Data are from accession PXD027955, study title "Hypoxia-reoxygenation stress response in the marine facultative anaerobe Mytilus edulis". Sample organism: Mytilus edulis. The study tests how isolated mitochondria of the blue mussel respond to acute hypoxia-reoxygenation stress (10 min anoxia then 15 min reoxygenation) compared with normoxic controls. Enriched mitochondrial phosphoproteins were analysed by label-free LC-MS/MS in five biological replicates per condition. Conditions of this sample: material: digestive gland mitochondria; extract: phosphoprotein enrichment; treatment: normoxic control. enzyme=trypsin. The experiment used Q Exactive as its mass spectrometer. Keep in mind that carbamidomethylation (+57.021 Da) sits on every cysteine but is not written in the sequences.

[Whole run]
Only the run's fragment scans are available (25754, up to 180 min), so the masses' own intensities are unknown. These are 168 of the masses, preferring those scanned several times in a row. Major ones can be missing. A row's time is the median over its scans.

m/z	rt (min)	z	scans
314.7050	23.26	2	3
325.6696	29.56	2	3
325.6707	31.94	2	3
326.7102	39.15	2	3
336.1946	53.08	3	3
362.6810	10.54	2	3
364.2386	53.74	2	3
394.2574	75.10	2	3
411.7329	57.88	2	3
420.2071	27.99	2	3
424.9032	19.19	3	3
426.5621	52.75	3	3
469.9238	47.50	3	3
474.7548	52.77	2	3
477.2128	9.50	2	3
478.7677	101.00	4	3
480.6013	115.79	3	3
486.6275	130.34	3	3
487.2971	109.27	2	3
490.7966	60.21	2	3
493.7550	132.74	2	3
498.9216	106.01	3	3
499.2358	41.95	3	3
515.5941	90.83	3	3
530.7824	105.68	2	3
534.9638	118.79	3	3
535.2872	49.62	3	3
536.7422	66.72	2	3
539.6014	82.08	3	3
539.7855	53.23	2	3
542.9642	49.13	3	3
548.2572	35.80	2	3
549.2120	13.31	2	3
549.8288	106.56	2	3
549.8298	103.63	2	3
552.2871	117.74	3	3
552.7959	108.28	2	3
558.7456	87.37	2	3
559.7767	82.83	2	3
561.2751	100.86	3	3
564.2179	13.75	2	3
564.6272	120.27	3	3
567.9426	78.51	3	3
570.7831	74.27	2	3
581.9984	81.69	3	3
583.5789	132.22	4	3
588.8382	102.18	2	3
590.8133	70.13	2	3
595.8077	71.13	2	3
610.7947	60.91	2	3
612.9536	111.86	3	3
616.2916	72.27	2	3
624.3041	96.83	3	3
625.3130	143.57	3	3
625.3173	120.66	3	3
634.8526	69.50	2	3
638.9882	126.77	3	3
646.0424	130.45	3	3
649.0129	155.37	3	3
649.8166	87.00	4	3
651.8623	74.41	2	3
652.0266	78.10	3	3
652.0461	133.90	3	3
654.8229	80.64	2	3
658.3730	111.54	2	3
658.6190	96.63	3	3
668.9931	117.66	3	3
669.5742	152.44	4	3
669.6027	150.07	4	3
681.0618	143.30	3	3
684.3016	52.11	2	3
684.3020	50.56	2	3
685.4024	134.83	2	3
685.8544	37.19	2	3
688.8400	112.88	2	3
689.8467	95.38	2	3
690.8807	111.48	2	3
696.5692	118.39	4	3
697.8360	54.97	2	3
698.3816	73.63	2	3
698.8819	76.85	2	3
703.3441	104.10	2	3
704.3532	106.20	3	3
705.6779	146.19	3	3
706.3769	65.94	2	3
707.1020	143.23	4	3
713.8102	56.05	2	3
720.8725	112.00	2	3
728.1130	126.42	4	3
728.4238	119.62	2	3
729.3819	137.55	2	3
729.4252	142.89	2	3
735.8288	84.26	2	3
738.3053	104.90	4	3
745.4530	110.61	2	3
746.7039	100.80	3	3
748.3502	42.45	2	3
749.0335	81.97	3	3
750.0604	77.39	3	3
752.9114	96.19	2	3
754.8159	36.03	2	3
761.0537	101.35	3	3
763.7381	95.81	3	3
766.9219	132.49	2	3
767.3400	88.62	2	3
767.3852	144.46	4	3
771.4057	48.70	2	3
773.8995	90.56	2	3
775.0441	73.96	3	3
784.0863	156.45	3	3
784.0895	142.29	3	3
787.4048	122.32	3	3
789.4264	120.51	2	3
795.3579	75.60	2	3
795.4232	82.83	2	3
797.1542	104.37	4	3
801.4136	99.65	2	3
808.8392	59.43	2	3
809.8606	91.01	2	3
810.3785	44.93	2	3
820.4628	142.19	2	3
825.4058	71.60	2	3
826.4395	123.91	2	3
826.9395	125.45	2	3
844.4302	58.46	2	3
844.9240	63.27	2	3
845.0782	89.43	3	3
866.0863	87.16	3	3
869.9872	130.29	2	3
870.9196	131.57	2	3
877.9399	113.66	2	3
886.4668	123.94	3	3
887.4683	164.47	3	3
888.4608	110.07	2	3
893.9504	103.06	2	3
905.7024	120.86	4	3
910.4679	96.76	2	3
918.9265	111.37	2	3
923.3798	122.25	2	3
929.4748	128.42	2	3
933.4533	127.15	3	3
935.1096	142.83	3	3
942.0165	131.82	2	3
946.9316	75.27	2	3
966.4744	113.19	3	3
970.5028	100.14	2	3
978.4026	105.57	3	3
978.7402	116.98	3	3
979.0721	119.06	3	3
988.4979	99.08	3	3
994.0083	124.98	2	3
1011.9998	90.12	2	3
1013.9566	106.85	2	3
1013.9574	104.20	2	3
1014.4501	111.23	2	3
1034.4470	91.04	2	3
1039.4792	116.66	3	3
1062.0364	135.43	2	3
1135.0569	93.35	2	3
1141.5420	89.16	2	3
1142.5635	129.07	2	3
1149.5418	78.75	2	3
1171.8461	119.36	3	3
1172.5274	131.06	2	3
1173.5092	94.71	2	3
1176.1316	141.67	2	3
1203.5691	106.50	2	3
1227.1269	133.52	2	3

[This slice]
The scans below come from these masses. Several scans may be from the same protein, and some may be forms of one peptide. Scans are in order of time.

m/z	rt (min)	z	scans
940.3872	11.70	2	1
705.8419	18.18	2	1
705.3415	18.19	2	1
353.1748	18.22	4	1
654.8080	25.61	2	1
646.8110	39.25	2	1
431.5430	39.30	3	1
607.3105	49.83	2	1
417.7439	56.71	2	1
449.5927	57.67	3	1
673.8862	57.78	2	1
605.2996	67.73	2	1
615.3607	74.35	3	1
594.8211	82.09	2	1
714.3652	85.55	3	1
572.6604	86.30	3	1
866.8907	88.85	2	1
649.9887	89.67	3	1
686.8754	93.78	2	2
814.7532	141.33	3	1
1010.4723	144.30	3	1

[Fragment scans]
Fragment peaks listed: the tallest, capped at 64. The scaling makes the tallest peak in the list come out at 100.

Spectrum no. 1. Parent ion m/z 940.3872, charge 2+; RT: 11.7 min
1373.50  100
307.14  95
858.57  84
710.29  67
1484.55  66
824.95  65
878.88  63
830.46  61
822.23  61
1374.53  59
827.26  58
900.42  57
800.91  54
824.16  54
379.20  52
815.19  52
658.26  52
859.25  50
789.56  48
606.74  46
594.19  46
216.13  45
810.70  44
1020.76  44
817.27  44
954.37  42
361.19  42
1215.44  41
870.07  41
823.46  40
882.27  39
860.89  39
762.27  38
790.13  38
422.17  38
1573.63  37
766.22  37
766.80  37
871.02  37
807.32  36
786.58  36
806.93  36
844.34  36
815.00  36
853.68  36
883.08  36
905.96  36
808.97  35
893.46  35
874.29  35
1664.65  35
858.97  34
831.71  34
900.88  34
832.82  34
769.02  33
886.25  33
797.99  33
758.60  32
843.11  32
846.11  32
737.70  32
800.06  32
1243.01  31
Ions assigned: 307.14: y2 +CK, 422.17: y3 +D, 710.29: y5 +CK, 954.37: y7 +ED, 1215.44: y9 +TC, 1373.50: y11 +GT, 1664.65: y13 +YQ, 832.82: y13^2, 216.13: b2 +SK, 379.20: b3 +Y, 1573.63: b13, 807.32: y6-18, 1484.55: y12-17, 361.19: b3-18
Proposed sequence: SKYQGTTCEDCKDCK, probability 0.99
Source protein: Integrin beta (MEDL_31257, A0A8S3S6M3)

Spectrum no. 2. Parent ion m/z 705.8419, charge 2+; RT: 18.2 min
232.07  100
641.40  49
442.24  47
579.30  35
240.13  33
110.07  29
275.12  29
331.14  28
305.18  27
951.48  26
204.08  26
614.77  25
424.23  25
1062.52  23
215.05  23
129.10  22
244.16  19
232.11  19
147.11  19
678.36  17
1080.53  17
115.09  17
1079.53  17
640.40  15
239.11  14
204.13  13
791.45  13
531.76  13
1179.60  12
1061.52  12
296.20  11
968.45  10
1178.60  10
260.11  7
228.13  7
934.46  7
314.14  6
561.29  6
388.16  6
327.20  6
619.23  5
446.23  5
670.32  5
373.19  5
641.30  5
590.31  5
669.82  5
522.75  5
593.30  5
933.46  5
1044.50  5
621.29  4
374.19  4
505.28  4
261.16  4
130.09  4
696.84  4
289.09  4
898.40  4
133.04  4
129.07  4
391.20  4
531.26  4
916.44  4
Ions assigned: 147.11: y1 +K, 204.13: y2 +G, 305.18: y3 +T, 442.24: y4 +H, 579.30: y5 +H, 678.36: y6 +V, 791.45: y7 +L, 951.48: y8 +C, 1079.53: y9 +Q, 1178.60: y10 +V, 669.82: y11^2 +C, 232.07: b2 +AC, 331.14: b3 +V, 619.23: b5 +QC, 968.45: b8 +LVH, 129.10: y1-18, 130.09: y1-17, 424.23: y4-18, 561.29: y5-18, 933.46: y8-18, 934.46: y8-17, 1061.52: y9-18, 1062.52: y9-17, 531.26: y9-18^2, 531.76: y9-17^2, 204.08: a2, 696.84: precursor-17^2, 228.13: int(VQ), 232.11: int(CV-28), 239.11: int(HT), 260.11: int(CV), 275.12: int(HH), 289.09: int(QC), 374.19: int(VHH), 388.16: int(CVQ), 110.07: imm. H, 133.04: imm. C(cam), 670.32: y11^2 13C, 1080.53: y9 13C, 1179.60: y10 13C
Proposed sequence: ACVQCLVHHTGK with an M+1 precursor, probability 0.99
Source protein: Integrin beta (MEDL_31257, A0A8S3S6M3)

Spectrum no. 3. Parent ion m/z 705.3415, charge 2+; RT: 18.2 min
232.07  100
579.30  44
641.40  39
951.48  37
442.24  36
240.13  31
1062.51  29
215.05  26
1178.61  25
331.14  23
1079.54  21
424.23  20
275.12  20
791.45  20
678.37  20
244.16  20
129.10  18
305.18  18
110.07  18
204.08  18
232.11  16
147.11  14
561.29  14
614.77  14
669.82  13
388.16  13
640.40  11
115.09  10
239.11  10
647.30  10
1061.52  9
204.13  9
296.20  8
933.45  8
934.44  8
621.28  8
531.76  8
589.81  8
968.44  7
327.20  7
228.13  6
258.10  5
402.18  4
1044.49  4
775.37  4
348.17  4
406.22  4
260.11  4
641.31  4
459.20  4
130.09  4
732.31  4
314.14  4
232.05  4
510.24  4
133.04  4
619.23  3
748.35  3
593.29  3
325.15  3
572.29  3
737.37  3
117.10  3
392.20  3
Ions assigned: 147.11: y1 +K, 204.13: y2 +G, 305.18: y3 +T, 442.24: y4 +H, 579.30: y5 +H, 678.37: y6 +V, 791.45: y7 +L, 951.48: y8 +C, 1079.54: y9 +Q, 1178.61: y10 +V, 589.81: y10^2, 669.82: y11^2 +C, 232.07: b2 +AC, 331.14: b3 +V, 459.20: b4 +Q, 619.23: b5 +C, 732.31: b6 +L, 968.44: b8 +VH, 129.10: y1-18, 130.09: y1-17, 424.23: y4-18, 561.29: y5-18, 1061.52: y9-18, 1062.51: y9-17, 531.76: y9-17^2, 204.08: a2, 228.13: int(VQ), 232.11: int(CV-28), 239.11: int(HT), 260.11: int(CV), 275.12: int(HH), 388.16: int(CVQ), 402.18: int(QCL), 510.24: int(CLVH), 110.07: imm. H, 133.04: imm. C(cam)
Proposed sequence: ACVQCLVHHTGK, probability 0.99
Source protein: Integrin beta (MEDL_31257, A0A8S3S6M3)

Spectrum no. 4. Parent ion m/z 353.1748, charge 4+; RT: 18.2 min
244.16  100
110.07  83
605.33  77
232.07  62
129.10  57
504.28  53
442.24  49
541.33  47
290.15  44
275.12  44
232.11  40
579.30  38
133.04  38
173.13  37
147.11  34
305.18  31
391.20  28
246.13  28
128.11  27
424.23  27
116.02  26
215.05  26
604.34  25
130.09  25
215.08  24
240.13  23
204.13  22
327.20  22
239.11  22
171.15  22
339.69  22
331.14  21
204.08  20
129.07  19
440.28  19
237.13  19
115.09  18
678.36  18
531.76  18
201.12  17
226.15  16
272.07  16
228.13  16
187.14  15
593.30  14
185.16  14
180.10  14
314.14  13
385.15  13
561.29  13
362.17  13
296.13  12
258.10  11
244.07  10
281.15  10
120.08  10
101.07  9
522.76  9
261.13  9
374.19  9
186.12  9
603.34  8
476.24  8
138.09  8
Same neutral mass as scan 3, at another charge and at about the same time. The peaks in common include scan 3's b2, b3, y1, y2, y3, y4, y5 and y6.
Ions assigned: 147.11: y1 +K, 204.13: y2 +G, 305.18: y3 +T, 442.24: y4 +H, 579.30: y5 +H, 290.15: y5^2, 678.36: y6 +V, 339.69: y6^2, 476.24: y8^2 +CL, 232.07: b2 +AC, 331.14: b3 +V, 129.10: y1-18, 130.09: y1-17, 186.12: y2-18, 424.23: y4-18, 561.29: y5-18, 281.15: y5-18^2, 531.76: y9-17^2, 204.08: a2, 296.13: int(HTG), 374.19: int(VHH), 101.07: imm. Q, 110.07: imm. H, 133.04: imm. C(cam)
Proposed sequence: ACVQCLVHHTGK, probability 0.99
Source protein: Integrin beta (MEDL_31257, A0A8S3S6M3)

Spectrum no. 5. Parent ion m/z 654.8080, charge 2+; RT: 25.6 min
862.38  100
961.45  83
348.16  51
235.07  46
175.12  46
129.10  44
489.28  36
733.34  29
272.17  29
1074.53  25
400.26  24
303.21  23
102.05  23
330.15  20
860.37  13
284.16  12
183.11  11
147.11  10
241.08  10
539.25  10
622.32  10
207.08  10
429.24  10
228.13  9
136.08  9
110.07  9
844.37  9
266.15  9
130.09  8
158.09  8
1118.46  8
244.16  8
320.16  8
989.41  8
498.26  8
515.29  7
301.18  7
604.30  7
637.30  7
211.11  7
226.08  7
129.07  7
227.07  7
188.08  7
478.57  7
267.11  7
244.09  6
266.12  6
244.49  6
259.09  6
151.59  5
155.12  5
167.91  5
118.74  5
Ions assigned: 175.12: y1 +R, 303.21: y2 +K, 489.28: y4 +GE, 604.30: y5 +D, 733.34: y6 +E, 862.38: y7 +E, 961.45: y8 +V, 1074.53: y9 +L, 235.07: b2 +M(ox)S, 348.16: b3 +L, 158.09: y1-17, 844.37: y7-18, 284.16: b3-64, 330.15: b3-18, 207.08: a2, 320.16: a3, 241.08: int(EE-18), 259.09: int(EE), 102.05: imm. E
Proposed sequence: M(ox)SLVEEDGEKR, probability 0.99
Source protein: Alpha-1,4 glucan phosphorylase (MEDL_3812, A0A8S3PZL0)

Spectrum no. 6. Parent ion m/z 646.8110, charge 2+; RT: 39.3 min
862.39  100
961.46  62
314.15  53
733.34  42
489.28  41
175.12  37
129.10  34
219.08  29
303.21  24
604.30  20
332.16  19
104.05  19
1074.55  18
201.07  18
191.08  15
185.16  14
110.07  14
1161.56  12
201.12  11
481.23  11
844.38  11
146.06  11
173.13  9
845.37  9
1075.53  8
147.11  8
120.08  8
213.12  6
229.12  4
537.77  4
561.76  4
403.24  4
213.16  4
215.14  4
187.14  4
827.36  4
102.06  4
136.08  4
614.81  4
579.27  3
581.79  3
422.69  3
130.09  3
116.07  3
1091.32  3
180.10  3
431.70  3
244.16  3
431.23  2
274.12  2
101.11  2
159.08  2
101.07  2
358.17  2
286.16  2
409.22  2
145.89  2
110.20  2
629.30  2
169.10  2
Relative to scan 5, the neutral mass is about 15.99 Da lighter. Recurring here: that scan's y1, y2, y4, y5, y6, y7, y8 and y9. Moved by the same mass: that scan's b2 to 219.08, b3 to 332.16.
Ions assigned: 175.12: y1 +R, 303.21: y2 +K, 489.28: y4 +GE, 604.30: y5 +D, 733.34: y6 +E, 862.39: y7 +E, 431.70: y7^2, 961.46: y8 +V, 481.23: y8^2, 1074.55: y9 +L, 537.77: y9^2, 1161.56: y10 +S, 219.08: b2 +MS, 332.16: b3 +L, 431.23: b4 +V, 358.17: y6-18^2, 844.38: y7-18, 845.37: y7-17, 422.69: y7-18^2, 201.07: b2-18, 314.15: b3-18, 191.08: a2, 173.13: int(SL-28), 185.16: int(LV-28), 201.12: int(SL), 213.16: int(LV), 229.12: int(VE), 101.11: imm. K, 102.06: imm. E, 104.05: imm. M
Proposed sequence: MSLVEEDGEKR, probability 0.99
Source protein: Alpha-1,4 glucan phosphorylase (MEDL_3812, A0A8S3PZL0)

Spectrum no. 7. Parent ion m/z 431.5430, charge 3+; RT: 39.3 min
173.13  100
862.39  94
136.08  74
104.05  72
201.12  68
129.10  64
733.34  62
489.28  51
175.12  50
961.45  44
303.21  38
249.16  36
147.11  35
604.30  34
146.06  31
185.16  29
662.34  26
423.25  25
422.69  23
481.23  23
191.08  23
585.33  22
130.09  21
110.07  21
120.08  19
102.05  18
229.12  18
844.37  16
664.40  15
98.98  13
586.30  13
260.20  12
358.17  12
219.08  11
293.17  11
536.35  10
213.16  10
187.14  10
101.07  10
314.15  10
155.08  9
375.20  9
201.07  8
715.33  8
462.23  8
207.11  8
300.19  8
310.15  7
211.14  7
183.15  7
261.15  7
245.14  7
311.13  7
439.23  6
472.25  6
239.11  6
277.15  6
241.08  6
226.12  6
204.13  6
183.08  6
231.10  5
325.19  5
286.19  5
Same neutral mass as scan 6, in a different charge state and at about the same time. The peaks in common include scan 6's y1, y2, y4, y5, y6, y7, y8 and y8^2.
Ions assigned: 175.12: y1 +R, 303.21: y2 +K, 489.28: y4 +GE, 245.14: y4^2, 604.30: y5 +D, 733.34: y6 +E, 862.39: y7 +E, 961.45: y8 +V, 481.23: y8^2, 219.08: b2 +MS, 286.19: y2-17, 472.25: y4-17, 715.33: y6-18, 358.17: y6-18^2, 844.37: y7-18, 422.69: y7-18^2, 201.07: b2-18, 314.15: b3-18, 191.08: a2, 173.13: int(SL-28), 185.16: int(LV-28), 201.12: int(SL), 213.16: int(LV), 229.12: int(VE), 300.19: int(SLV), 102.05: imm. E, 104.05: imm. M
Proposed sequence: MSLVEEDGEKR, probability 0.99
Source protein: Alpha-1,4 glucan phosphorylase (MEDL_3812, A0A8S3PZL0)

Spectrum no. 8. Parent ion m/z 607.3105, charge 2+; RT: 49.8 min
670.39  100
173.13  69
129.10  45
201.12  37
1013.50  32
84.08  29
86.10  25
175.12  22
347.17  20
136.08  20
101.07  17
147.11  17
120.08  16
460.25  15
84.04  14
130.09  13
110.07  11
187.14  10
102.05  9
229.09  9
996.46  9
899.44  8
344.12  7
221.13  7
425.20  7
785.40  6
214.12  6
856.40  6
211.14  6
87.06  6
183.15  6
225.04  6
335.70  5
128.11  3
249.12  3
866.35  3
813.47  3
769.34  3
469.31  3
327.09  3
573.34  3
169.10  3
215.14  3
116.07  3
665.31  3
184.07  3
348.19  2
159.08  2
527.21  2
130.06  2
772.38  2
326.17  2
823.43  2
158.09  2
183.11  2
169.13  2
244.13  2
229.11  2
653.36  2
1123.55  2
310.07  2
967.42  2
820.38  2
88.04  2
Ions assigned: 175.12: y1 +R, 347.17: y3 +GD, 460.25: y4 +I, 573.34: y5 +I, 670.39: y6 +P, 335.70: y6^2, 1013.50: y9 +NND, 201.12: b2 +TV, 158.09: y1-17, 653.36: y6-17, 996.46: y9-17, 183.11: b2-18, 173.13: a2, 183.15: int(PI-28), 211.14: int(PI), 214.12: int(VN), 229.09: int(NN), 326.17: int(DPI), 344.12: int(NND), 86.10: imm. L/I, 87.06: imm. N, 88.04: imm. D
Proposed sequence: TVNNDPIIGDR, probability 0.99
Source protein: Alpha-1,4 glucan phosphorylase (MEDL_3812, A0A8S3PZL0)

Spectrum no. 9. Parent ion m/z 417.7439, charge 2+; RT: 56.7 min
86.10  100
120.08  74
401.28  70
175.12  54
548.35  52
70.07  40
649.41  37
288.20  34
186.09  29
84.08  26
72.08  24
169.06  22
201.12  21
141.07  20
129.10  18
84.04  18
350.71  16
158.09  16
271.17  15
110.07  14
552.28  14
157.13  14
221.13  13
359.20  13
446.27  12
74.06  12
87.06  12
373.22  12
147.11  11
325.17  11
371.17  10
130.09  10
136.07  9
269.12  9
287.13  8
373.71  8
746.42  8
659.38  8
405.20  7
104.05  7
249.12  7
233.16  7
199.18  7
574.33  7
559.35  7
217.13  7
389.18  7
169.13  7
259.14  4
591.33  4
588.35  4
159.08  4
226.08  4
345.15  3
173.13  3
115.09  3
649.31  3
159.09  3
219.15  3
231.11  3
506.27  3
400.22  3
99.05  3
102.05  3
Ions assigned: 175.12: y1 +R, 288.20: y2 +I, 401.28: y3 +I, 548.35: y4 +F, 186.09: b2 +AN, 287.13: b3 +T, 271.17: y2-17, 746.42: y6-17, 373.22: y6-18^2, 373.71: y6-17^2, 169.06: b2-17, 269.12: b3-18, 158.09: a2, 259.14: a3, 221.13: int(TF-28), 231.11: int(TF-18), 249.12: int(TF), 74.06: imm. T, 86.10: imm. L/I, 87.06: imm. N, 120.08: imm. F
Proposed sequence: ANTFIIR, probability 0.99
Source protein: non-specific serine/threonine protein kinase (MEDL_25752, A0A8S3S4F5)

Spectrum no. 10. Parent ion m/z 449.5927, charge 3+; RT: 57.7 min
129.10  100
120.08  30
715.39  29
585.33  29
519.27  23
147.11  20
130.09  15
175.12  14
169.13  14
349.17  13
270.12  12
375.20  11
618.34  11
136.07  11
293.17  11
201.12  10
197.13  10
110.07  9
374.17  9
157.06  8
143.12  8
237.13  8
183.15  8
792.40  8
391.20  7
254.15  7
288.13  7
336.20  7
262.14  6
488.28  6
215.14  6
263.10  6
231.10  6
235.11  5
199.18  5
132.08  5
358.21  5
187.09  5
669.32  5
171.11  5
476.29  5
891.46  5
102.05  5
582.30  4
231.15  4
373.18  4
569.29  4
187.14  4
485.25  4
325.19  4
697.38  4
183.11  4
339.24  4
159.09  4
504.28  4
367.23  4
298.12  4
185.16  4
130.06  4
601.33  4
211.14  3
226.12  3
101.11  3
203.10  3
Ions assigned: 147.11: y1 +K, 262.14: y2 +D, 349.17: y3 +S, 519.27: y5 +GL, 618.34: y6 +V, 715.39: y7 +P, 358.21: y7^2, 391.20: b3 +KFD, 504.28: b4 +I, 129.10: y1-18, 130.09: y1-17, 697.38: y7-18, 373.18: b3-18, 374.17: b3-17, 101.11: a1, 476.29: a4, 254.15: int(PVG), 339.24: int(IKP), 367.23: int(PVGL), 569.29: int(PVGLSD), 120.08: imm. F
Proposed sequence: KFDIKPVGLSDK, probability 0.99
Source protein: Integrin beta (MEDL_31257, A0A8S3S6M3)

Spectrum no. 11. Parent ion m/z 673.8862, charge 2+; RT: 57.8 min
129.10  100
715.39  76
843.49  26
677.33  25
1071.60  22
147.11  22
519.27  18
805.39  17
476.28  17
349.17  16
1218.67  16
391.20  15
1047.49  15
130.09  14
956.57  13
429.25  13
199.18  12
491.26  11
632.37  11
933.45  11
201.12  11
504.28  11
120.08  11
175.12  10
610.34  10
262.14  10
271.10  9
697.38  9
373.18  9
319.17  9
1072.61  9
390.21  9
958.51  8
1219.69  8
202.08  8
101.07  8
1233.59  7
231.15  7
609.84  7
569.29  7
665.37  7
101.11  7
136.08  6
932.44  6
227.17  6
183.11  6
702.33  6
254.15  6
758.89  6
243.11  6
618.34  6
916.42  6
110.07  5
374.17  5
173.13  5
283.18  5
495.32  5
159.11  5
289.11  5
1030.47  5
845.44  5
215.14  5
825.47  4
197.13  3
Same neutral mass as scan 10, in a different charge state and at about the same time. Recurring here: that scan's b3, b4, y1, y2, y3, y5, y6 and y7.
Ions assigned: 147.11: y1 +K, 262.14: y2 +D, 349.17: y3 +S, 519.27: y5 +GL, 618.34: y6 +V, 715.39: y7 +P, 843.49: y8 +K, 956.57: y9 +I, 1071.60: y10 +D, 1218.67: y11 +F, 609.84: y11^2, 391.20: b3 +KFD, 504.28: b4 +I, 632.37: b5 +K, 129.10: y1-18, 130.09: y1-17, 697.38: y7-18, 825.47: y8-18, 373.18: b3-18, 374.17: b3-17, 101.11: a1, 476.28: a4, 665.37: precursor-17^2, 173.13: int(LS-28), 183.11: int(LS-18), 197.13: int(PV), 201.12: int(LS), 254.15: int(PVG), 569.29: int(PVGLSD), 120.08: imm. F, 610.34: y11^2 13C
Proposed sequence: KFDIKPVGLSDK, probability 0.99
Source protein: Integrin beta (MEDL_31257, A0A8S3S6M3)

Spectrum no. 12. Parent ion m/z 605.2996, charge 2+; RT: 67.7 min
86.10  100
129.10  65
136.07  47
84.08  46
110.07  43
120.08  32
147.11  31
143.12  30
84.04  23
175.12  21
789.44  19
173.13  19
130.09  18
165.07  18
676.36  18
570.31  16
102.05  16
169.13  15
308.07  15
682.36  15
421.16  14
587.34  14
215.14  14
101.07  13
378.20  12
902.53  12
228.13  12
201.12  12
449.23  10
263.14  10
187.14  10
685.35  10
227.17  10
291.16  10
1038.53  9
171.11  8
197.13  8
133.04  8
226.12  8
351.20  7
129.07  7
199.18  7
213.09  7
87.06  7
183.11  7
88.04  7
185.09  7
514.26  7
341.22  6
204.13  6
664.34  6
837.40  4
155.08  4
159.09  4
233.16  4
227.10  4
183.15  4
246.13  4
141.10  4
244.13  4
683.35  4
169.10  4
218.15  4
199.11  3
Ions assigned: 147.11: y1 +K, 204.13: y2 +G, 291.16: y3 +S, 378.20: y4 +S, 449.23: y5 +A, 676.36: y7 +NI, 789.44: y8 +L, 902.53: y9 +L, 308.07: b2 +M(ox)C, 421.16: b3 +L, 129.10: y1-18, 130.09: y1-17, 341.22: int(LLN), 84.08: imm. K-17, 86.10: imm. L/I, 87.06: imm. N, 133.04: imm. C(cam)
Proposed sequence: M(ox)CLLNIASSGK, probability 0.99
Source protein: Alpha-1,4 glucan phosphorylase (MEDL_3812, A0A8S3PZL0)

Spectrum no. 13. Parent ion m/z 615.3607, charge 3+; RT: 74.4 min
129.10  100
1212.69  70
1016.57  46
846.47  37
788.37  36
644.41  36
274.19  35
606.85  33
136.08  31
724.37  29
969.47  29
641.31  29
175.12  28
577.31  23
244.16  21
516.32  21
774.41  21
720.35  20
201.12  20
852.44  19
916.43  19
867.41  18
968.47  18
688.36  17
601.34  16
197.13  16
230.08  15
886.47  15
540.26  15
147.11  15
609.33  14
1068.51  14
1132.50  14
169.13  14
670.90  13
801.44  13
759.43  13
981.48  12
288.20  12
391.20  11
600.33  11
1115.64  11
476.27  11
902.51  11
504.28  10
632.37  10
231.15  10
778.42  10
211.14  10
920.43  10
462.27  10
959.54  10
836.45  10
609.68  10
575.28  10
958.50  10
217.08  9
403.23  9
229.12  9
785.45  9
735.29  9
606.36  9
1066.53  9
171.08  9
Relative to scan 11, this peptide measures about 497.30 Da heavier. Recurring here: that scan's b3, b4 and b5. Moved by the same mass: scan 11's y1 to 644.41 (y5 here), y2 to 759.43 (y6 here), y3 to 846.47 (y7 here), y5 to 1016.57 (y9 here), y6 to 1115.64 (y10 here).
Ions assigned: 175.12: y1 +R, 274.19: y2 +V, 403.23: y3 +E, 516.32: y4 +L, 644.41: y5 +K, 759.43: y6 +D, 846.47: y7 +S, 959.54: y8 +L, 1016.57: y9 +G, 1115.64: y10 +V, 1212.69: y11 +P, 606.85: y11^2, 670.90: y12^2 +K, 391.20: b3 +KFD, 504.28: b4 +I, 632.37: b5 +K, 609.68: precursor-17^3
Proposed sequence: KFDIKPVGLSDKLEVR, probability 0.99
Source protein: Integrin beta (MEDL_31257, A0A8S3S6M3)
Probable second peptide in the scan: VSEQFTAM(ox)FR, 2+, precursor 616.29. Ions: 540.26: y4, 641.31: y5, 788.37: y6, 916.43: y7, 1132.50: y9

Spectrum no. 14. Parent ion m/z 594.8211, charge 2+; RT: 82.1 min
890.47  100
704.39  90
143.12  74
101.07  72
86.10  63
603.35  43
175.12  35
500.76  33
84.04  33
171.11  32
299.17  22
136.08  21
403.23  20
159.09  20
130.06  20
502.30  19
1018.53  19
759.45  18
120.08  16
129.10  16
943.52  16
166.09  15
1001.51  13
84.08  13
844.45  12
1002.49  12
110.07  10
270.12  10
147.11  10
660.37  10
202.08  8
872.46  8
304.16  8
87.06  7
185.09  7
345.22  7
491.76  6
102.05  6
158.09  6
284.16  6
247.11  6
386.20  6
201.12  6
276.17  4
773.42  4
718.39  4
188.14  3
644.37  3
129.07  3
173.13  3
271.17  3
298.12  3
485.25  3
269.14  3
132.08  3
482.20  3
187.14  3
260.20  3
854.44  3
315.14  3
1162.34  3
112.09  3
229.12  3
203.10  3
Ions assigned: 175.12: y1 +R, 304.16: y2 +E, 403.23: y3 +V, 502.30: y4 +V, 603.35: y5 +T, 704.39: y6 +T, 890.47: y7 +W, 1018.53: y8 +Q, 171.11: b2 +GL, 299.17: b3 +Q, 485.25: b4 +W, 158.09: y1-17, 386.20: y3-17, 872.46: y7-18, 1001.51: y8-17, 500.76: y8-18^2, 143.12: a2, 271.17: a3, 173.13: int(TV-28), 185.09: int(TT-18), 201.12: int(TV), 203.10: int(TT), 229.12: int(VE), 315.14: int(QW), 84.04: imm. E-18, 86.10: imm. L/I, 101.07: imm. Q, 102.05: imm. E, 112.09: imm. R-17, 159.09: imm. W
Proposed sequence: GLQWTTVVER, probability 0.99
Source protein: non-specific serine/threonine protein kinase (MEDL_25752, A0A8S3S4F5)

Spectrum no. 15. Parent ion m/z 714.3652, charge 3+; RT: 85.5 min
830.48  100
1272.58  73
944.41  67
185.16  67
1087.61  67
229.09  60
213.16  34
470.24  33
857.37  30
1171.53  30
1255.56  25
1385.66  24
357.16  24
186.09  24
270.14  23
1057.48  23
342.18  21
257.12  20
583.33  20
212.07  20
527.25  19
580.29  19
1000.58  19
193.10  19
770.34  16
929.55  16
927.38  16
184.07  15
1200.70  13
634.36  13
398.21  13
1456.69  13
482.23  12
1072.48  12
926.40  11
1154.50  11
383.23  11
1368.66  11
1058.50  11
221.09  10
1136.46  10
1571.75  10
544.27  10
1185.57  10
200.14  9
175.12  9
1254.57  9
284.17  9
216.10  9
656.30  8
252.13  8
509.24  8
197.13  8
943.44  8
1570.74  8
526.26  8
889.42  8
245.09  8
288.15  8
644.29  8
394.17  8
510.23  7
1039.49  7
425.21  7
Ions assigned: 284.17: y2 +HK, 398.21: y3 +N, 527.25: y4 +E, 656.30: y5 +E, 770.34: y6 +N, 857.37: y7 +S, 944.41: y8 +S, 1057.48: y9 +L, 1171.53: y10 +N, 1272.58: y11 +T, 1385.66: y12 +I, 1456.69: y13 +A, 1570.74: y14 +N, 213.16: b2 +LV, 509.24: y4-18, 510.23: y4-17, 926.40: y8-18, 927.38: y8-17, 1154.50: y10-17, 1254.57: y11-18, 1255.56: y11-17, 383.23: b4-18, 185.16: a2, 186.09: int(AN), 216.10: int(TN), 257.12: int(ANA), 270.14: int(VTS-18), 288.15: int(VTS), 1571.75: y14 13C
Proposed sequence: LVTSVANAITNLSSNEENHK, probability 0.99
Source protein: Armadillo repeat-containing domain-containing protein (MEDL_34993, A0A8S3SIK3)

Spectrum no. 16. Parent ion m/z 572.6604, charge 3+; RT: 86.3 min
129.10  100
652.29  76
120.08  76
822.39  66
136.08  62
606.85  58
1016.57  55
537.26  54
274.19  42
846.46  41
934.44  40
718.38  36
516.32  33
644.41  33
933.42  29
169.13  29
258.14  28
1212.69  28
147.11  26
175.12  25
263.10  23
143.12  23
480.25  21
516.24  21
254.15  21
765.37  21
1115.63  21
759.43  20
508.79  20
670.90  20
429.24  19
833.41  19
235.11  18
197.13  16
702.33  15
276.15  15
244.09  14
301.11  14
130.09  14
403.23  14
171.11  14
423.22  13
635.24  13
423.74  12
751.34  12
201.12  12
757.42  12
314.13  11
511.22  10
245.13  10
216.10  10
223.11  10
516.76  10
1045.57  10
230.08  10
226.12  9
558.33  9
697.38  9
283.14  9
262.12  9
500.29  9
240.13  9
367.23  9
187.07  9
Relative to scan 13, the neutral mass is about 128.10 Da lighter. Recurring here: scan 13's y5, y6, y7, y9, y10, y11, y11^2 and y12^2. Shifted by that mass: scan 13's b3 to 263.10 (b2 here).
Ions assigned: 175.12: y1 +R, 274.19: y2 +V, 403.23: y3 +E, 644.41: y5 +KL, 759.43: y6 +D, 846.46: y7 +S, 423.74: y7^2, 1016.57: y9 +GL, 508.79: y9^2, 1115.63: y10 +V, 558.33: y10^2, 1212.69: y11 +P, 606.85: y11^2, 670.90: y12^2 +K, 263.10: b2 +FD, 757.42: b7, 235.11: a2, 240.13: int(GLS-18), 254.15: int(PVG), 258.14: int(GLS), 367.23: int(PVGL), 120.08: imm. F
Proposed sequence: FDIKPVGLSDKLEVR, probability 0.99
Source protein: Integrin beta (MEDL_31257, A0A8S3S6M3)

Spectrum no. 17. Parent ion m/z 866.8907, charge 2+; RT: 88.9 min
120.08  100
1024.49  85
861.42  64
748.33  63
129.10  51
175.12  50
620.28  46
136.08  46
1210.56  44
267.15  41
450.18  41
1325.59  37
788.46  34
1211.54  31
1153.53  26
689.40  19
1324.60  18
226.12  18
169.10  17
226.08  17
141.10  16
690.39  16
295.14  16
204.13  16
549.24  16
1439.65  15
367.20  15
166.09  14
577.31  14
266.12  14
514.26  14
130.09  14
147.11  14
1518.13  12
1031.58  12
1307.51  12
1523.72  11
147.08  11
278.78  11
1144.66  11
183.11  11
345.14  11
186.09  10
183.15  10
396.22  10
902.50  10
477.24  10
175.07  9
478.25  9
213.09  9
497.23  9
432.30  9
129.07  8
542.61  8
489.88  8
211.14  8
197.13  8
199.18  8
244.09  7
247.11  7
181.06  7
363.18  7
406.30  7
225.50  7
Ions assigned: 175.12: y1 +R, 450.18: y3 +CD, 549.24: y4 +V, 620.28: y5 +A, 748.33: y6 +Q, 861.42: y7 +I, 1024.49: y8 +Y, 1153.53: y9 +E, 1210.56: y10 +G, 1324.60: y11 +N, 295.14: b2 +FF, 267.15: a2, 120.08: imm. F, 136.08: imm. Y
Proposed sequence: FFNNGEYIQAVCDR, probability 0.99
Source protein: Alpha-1,4 glucan phosphorylase (MEDL_3812, A0A8S3PZL0)

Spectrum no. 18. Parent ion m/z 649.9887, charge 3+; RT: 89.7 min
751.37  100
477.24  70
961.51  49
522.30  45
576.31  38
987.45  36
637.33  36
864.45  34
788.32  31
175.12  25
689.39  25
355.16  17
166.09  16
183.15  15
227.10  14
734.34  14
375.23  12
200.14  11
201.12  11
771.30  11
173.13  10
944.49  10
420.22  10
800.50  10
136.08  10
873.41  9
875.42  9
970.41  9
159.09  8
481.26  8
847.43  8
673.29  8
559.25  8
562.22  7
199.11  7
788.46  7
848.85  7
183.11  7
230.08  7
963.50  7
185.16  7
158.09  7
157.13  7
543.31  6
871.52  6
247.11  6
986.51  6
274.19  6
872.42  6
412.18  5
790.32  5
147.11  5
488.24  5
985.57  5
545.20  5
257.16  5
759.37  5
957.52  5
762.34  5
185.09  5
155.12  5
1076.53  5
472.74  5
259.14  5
Ions assigned: 175.12: y1 +R, 274.19: y2 +V, 375.23: y3 +T, 522.30: y4 +F, 637.33: y5 +D, 751.37: y6 +N, 864.45: y7 +L, 961.51: y8 +P, 481.26: y8^2, 1076.53: y9 +D, 200.14: b2 +AK, 872.42: b8, 987.45: b9 +D, 158.09: y1-17, 257.16: y2-17, 734.34: y6-17, 847.43: y7-17, 472.74: y8-17^2, 183.11: b2-17, 173.13: int(TV-28), 199.11: int(PE-28), 201.12: int(TV), 227.10: int(PE), 230.08: int(ND), 355.16: int(PEQ), 412.18: int(PEQG), 559.25: int(PEQGF), 673.29: int(PEQGFN)
Proposed sequence: AKPEQGFNDPLNDFTVR, probability 0.99
Source protein: non-specific serine/threonine protein kinase (MEDL_25752, A0A8S3S4F5)

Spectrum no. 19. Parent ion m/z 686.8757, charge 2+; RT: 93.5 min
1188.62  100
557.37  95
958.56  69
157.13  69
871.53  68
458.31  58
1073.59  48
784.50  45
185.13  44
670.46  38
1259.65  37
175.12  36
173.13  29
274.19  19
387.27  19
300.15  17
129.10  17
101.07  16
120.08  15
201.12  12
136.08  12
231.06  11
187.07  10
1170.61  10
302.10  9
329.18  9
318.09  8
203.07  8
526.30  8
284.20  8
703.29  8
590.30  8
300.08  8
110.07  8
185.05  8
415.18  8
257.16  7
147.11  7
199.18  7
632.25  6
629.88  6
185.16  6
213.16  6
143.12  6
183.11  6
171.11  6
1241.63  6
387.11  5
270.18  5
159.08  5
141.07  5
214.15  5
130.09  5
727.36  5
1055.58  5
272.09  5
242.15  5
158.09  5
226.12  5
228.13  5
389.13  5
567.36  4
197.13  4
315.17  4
Ions assigned: 175.12: y1 +R, 274.19: y2 +V, 387.27: y3 +L, 458.31: y4 +A, 557.37: y5 +V, 670.46: y6 +I, 784.50: y7 +N, 871.53: y8 +S, 958.56: y9 +S, 1073.59: y10 +D, 1188.62: y11 +D, 1259.65: y12 +A, 185.13: b2 +LA, 300.15: b3 +D, 415.18: b4 +D, 703.29: b7 +SSN, 158.09: y1-17, 257.16: y2-17, 1055.58: y10-18, 1170.61: y11-18, 1241.63: y12-18, 157.13: a2, 143.12: int(VA-28), 159.08: int(AD-28), 171.11: int(VA), 185.05: int(DS-18), 185.16: int(IV-28), 187.07: int(AD), 203.07: int(DS), 213.16: int(IV), 228.13: int(NI), 231.06: int(DD), 284.20: int(IVA), 300.08: int(DDS-18), 302.10: int(ADD), 315.17: int(SNI), 318.09: int(DDS), 389.13: int(ADDS)
Proposed sequence: LADDSSNIVALVR, probability 0.99
Source protein: Integrin beta (MEDL_31257, A0A8S3S6M3)

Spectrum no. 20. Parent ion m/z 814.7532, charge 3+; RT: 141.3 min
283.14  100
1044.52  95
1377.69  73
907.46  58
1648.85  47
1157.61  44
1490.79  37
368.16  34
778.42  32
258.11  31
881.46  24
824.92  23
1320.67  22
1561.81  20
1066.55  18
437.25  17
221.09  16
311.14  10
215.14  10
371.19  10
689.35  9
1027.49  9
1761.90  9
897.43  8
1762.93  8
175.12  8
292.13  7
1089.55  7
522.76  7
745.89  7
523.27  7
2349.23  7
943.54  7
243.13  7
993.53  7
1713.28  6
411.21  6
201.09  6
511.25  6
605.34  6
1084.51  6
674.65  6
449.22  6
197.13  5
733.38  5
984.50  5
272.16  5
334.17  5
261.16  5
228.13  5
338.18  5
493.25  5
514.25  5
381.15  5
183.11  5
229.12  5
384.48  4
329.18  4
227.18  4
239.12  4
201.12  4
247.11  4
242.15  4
Ions assigned: 175.12: y1 +R, 338.18: y2 +Y, 437.25: y3 +V, 778.42: y6 +NNI, 907.46: y7 +E, 1044.52: y8 +H, 522.76: y8^2, 1157.61: y9 +L, 1320.67: y10 +Y, 1377.69: y11 +G, 689.35: y11^2, 1490.79: y12 +L, 745.89: y12^2, 1561.81: y13 +A, 1648.85: y14 +S, 824.92: y14^2, 1761.90: y15 +I, 881.46: y15^2, 1066.55: y19^2, 311.14: b2 +FY, 368.16: b3 +G, 1027.49: y8-17, 514.25: y8-17^2, 993.53: y17-18^2, 283.14: a2, 183.11: int(IS-18), 201.09: int(AE), 201.12: int(IS), 215.14: int(EI-28), 221.09: int(YG), 227.18: int(II), 228.13: int(NI), 242.15: int(ALG), 243.13: int(EI), 258.11: int(GAE), 272.16: int(ISA), 292.13: int(YGA), 329.18: int(SALG), 371.19: int(GAEI)
Proposed sequence: FYGAEIISALGYLHENNIVYR, probability 0.99
Source protein: non-specific serine/threonine protein kinase (MEDL_25752, A0A8S3S4F5)

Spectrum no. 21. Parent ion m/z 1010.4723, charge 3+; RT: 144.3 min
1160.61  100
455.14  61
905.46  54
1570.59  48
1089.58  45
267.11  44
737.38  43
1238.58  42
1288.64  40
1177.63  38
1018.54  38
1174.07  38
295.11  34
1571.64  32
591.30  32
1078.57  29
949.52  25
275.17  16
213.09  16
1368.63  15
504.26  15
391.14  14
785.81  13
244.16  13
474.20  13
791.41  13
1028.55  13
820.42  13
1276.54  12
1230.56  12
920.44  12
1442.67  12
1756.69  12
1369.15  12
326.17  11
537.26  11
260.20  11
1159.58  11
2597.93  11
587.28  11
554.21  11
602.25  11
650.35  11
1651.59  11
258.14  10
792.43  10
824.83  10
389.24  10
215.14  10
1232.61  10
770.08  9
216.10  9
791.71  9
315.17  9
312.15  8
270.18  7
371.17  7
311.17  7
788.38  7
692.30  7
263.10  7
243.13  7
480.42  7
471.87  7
Ions assigned: 260.20: y2 +LK, 389.24: y3 +E, 504.26: y4 +D, 591.30: y5 +S, 791.41: y7 +SI, 905.46: y8 +N, 1018.54: y9 +I, 1089.58: y10 +A, 1160.61: y11 +A, 1174.07: y20^2, 1238.58: y21^2 +E, 295.11: b2 +M(ox)F, 455.14: b3 +C, 554.21: b4 +V, 1570.59: b12, 785.81: b12^2, 1756.69: b13 +W, 391.14: b3-64, 267.11: a2, 215.14: int(EL-28), 216.10: int(SQ), 243.13: int(EL), 315.17: int(INS)
Proposed sequence: M(ox)FCVESQEEREEWIAAINSISDELK, probability 0.99
Source protein: non-specific serine/threonine protein kinase (MEDL_25752, A0A8S3S4F5)

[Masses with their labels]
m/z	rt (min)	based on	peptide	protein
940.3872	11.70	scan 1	SKYQGTTCEDCKDCK	Integrin beta (A0A8S3S6M3)
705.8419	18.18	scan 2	ACVQCLVHHTGK with an M+1 precursor	Integrin beta (A0A8S3S6M3)
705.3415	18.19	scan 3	ACVQCLVHHTGK	Integrin beta (A0A8S3S6M3)
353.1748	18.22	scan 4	ACVQCLVHHTGK	Integrin beta (A0A8S3S6M3)
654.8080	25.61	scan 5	M(ox)SLVEEDGEKR	Alpha-1,4 glucan phosphorylase (A0A8S3PZL0)
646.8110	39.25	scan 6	MSLVEEDGEKR	Alpha-1,4 glucan phosphorylase (A0A8S3PZL0)
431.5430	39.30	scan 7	MSLVEEDGEKR	Alpha-1,4 glucan phosphorylase (A0A8S3PZL0)
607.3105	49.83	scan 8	TVNNDPIIGDR	Alpha-1,4 glucan phosphorylase (A0A8S3PZL0)
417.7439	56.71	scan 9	ANTFIIR	non-specific serine/threonine protein kinase (A0A8S3S4F5)
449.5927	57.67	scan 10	KFDIKPVGLSDK	Integrin beta (A0A8S3S6M3)
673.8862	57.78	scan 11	KFDIKPVGLSDK	Integrin beta (A0A8S3S6M3)
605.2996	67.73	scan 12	M(ox)CLLNIASSGK	Alpha-1,4 glucan phosphorylase (A0A8S3PZL0)
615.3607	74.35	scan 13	KFDIKPVGLSDKLEVR	Integrin beta (A0A8S3S6M3)
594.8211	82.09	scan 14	GLQWTTVVER	non-specific serine/threonine protein kinase (A0A8S3S4F5)
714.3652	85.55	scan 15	LVTSVANAITNLSSNEENHK	Armadillo repeat-containing domain-containing protein (A0A8S3SIK3)
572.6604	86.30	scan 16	FDIKPVGLSDKLEVR	Integrin beta (A0A8S3S6M3)
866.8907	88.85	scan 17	FFNNGEYIQAVCDR	Alpha-1,4 glucan phosphorylase (A0A8S3PZL0)
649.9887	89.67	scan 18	AKPEQGFNDPLNDFTVR	non-specific serine/threonine protein kinase (A0A8S3S4F5)
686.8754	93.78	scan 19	LADDSSNIVALVR	Integrin beta (A0A8S3S6M3)
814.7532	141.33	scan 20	FYGAEIISALGYLHENNIVYR	non-specific serine/threonine protein kinase (A0A8S3S4F5)
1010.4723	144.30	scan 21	M(ox)FCVESQEEREEWIAAINSISDELK	non-specific serine/threonine protein kinase (A0A8S3S4F5)

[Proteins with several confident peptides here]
- Scans 1, 2, 3, 4, 10, 11, 13, 16 and 19: 6 peptides of Integrin beta (MEDL_31257, A0A8S3S6M3). These scans cover residues 94-106, 178-193, 369-383 and 391-402 of its 536 residues.
- Scans 5, 6, 7, 8, 12 and 17: 4 peptides of Alpha-1,4 glucan phosphorylase (MEDL_3812, A0A8S3PZL0). These scans cover residues 237-250, 419-429, 620-630 and 791-801 of its 844 residues.
- Scans 9, 14, 18, 20 and 21: 5 peptides of non-specific serine/threonine protein kinase (MEDL_25752, A0A8S3S4F5). These scans cover residues 28-44, 56-97 and 223-243 of its 472 residues.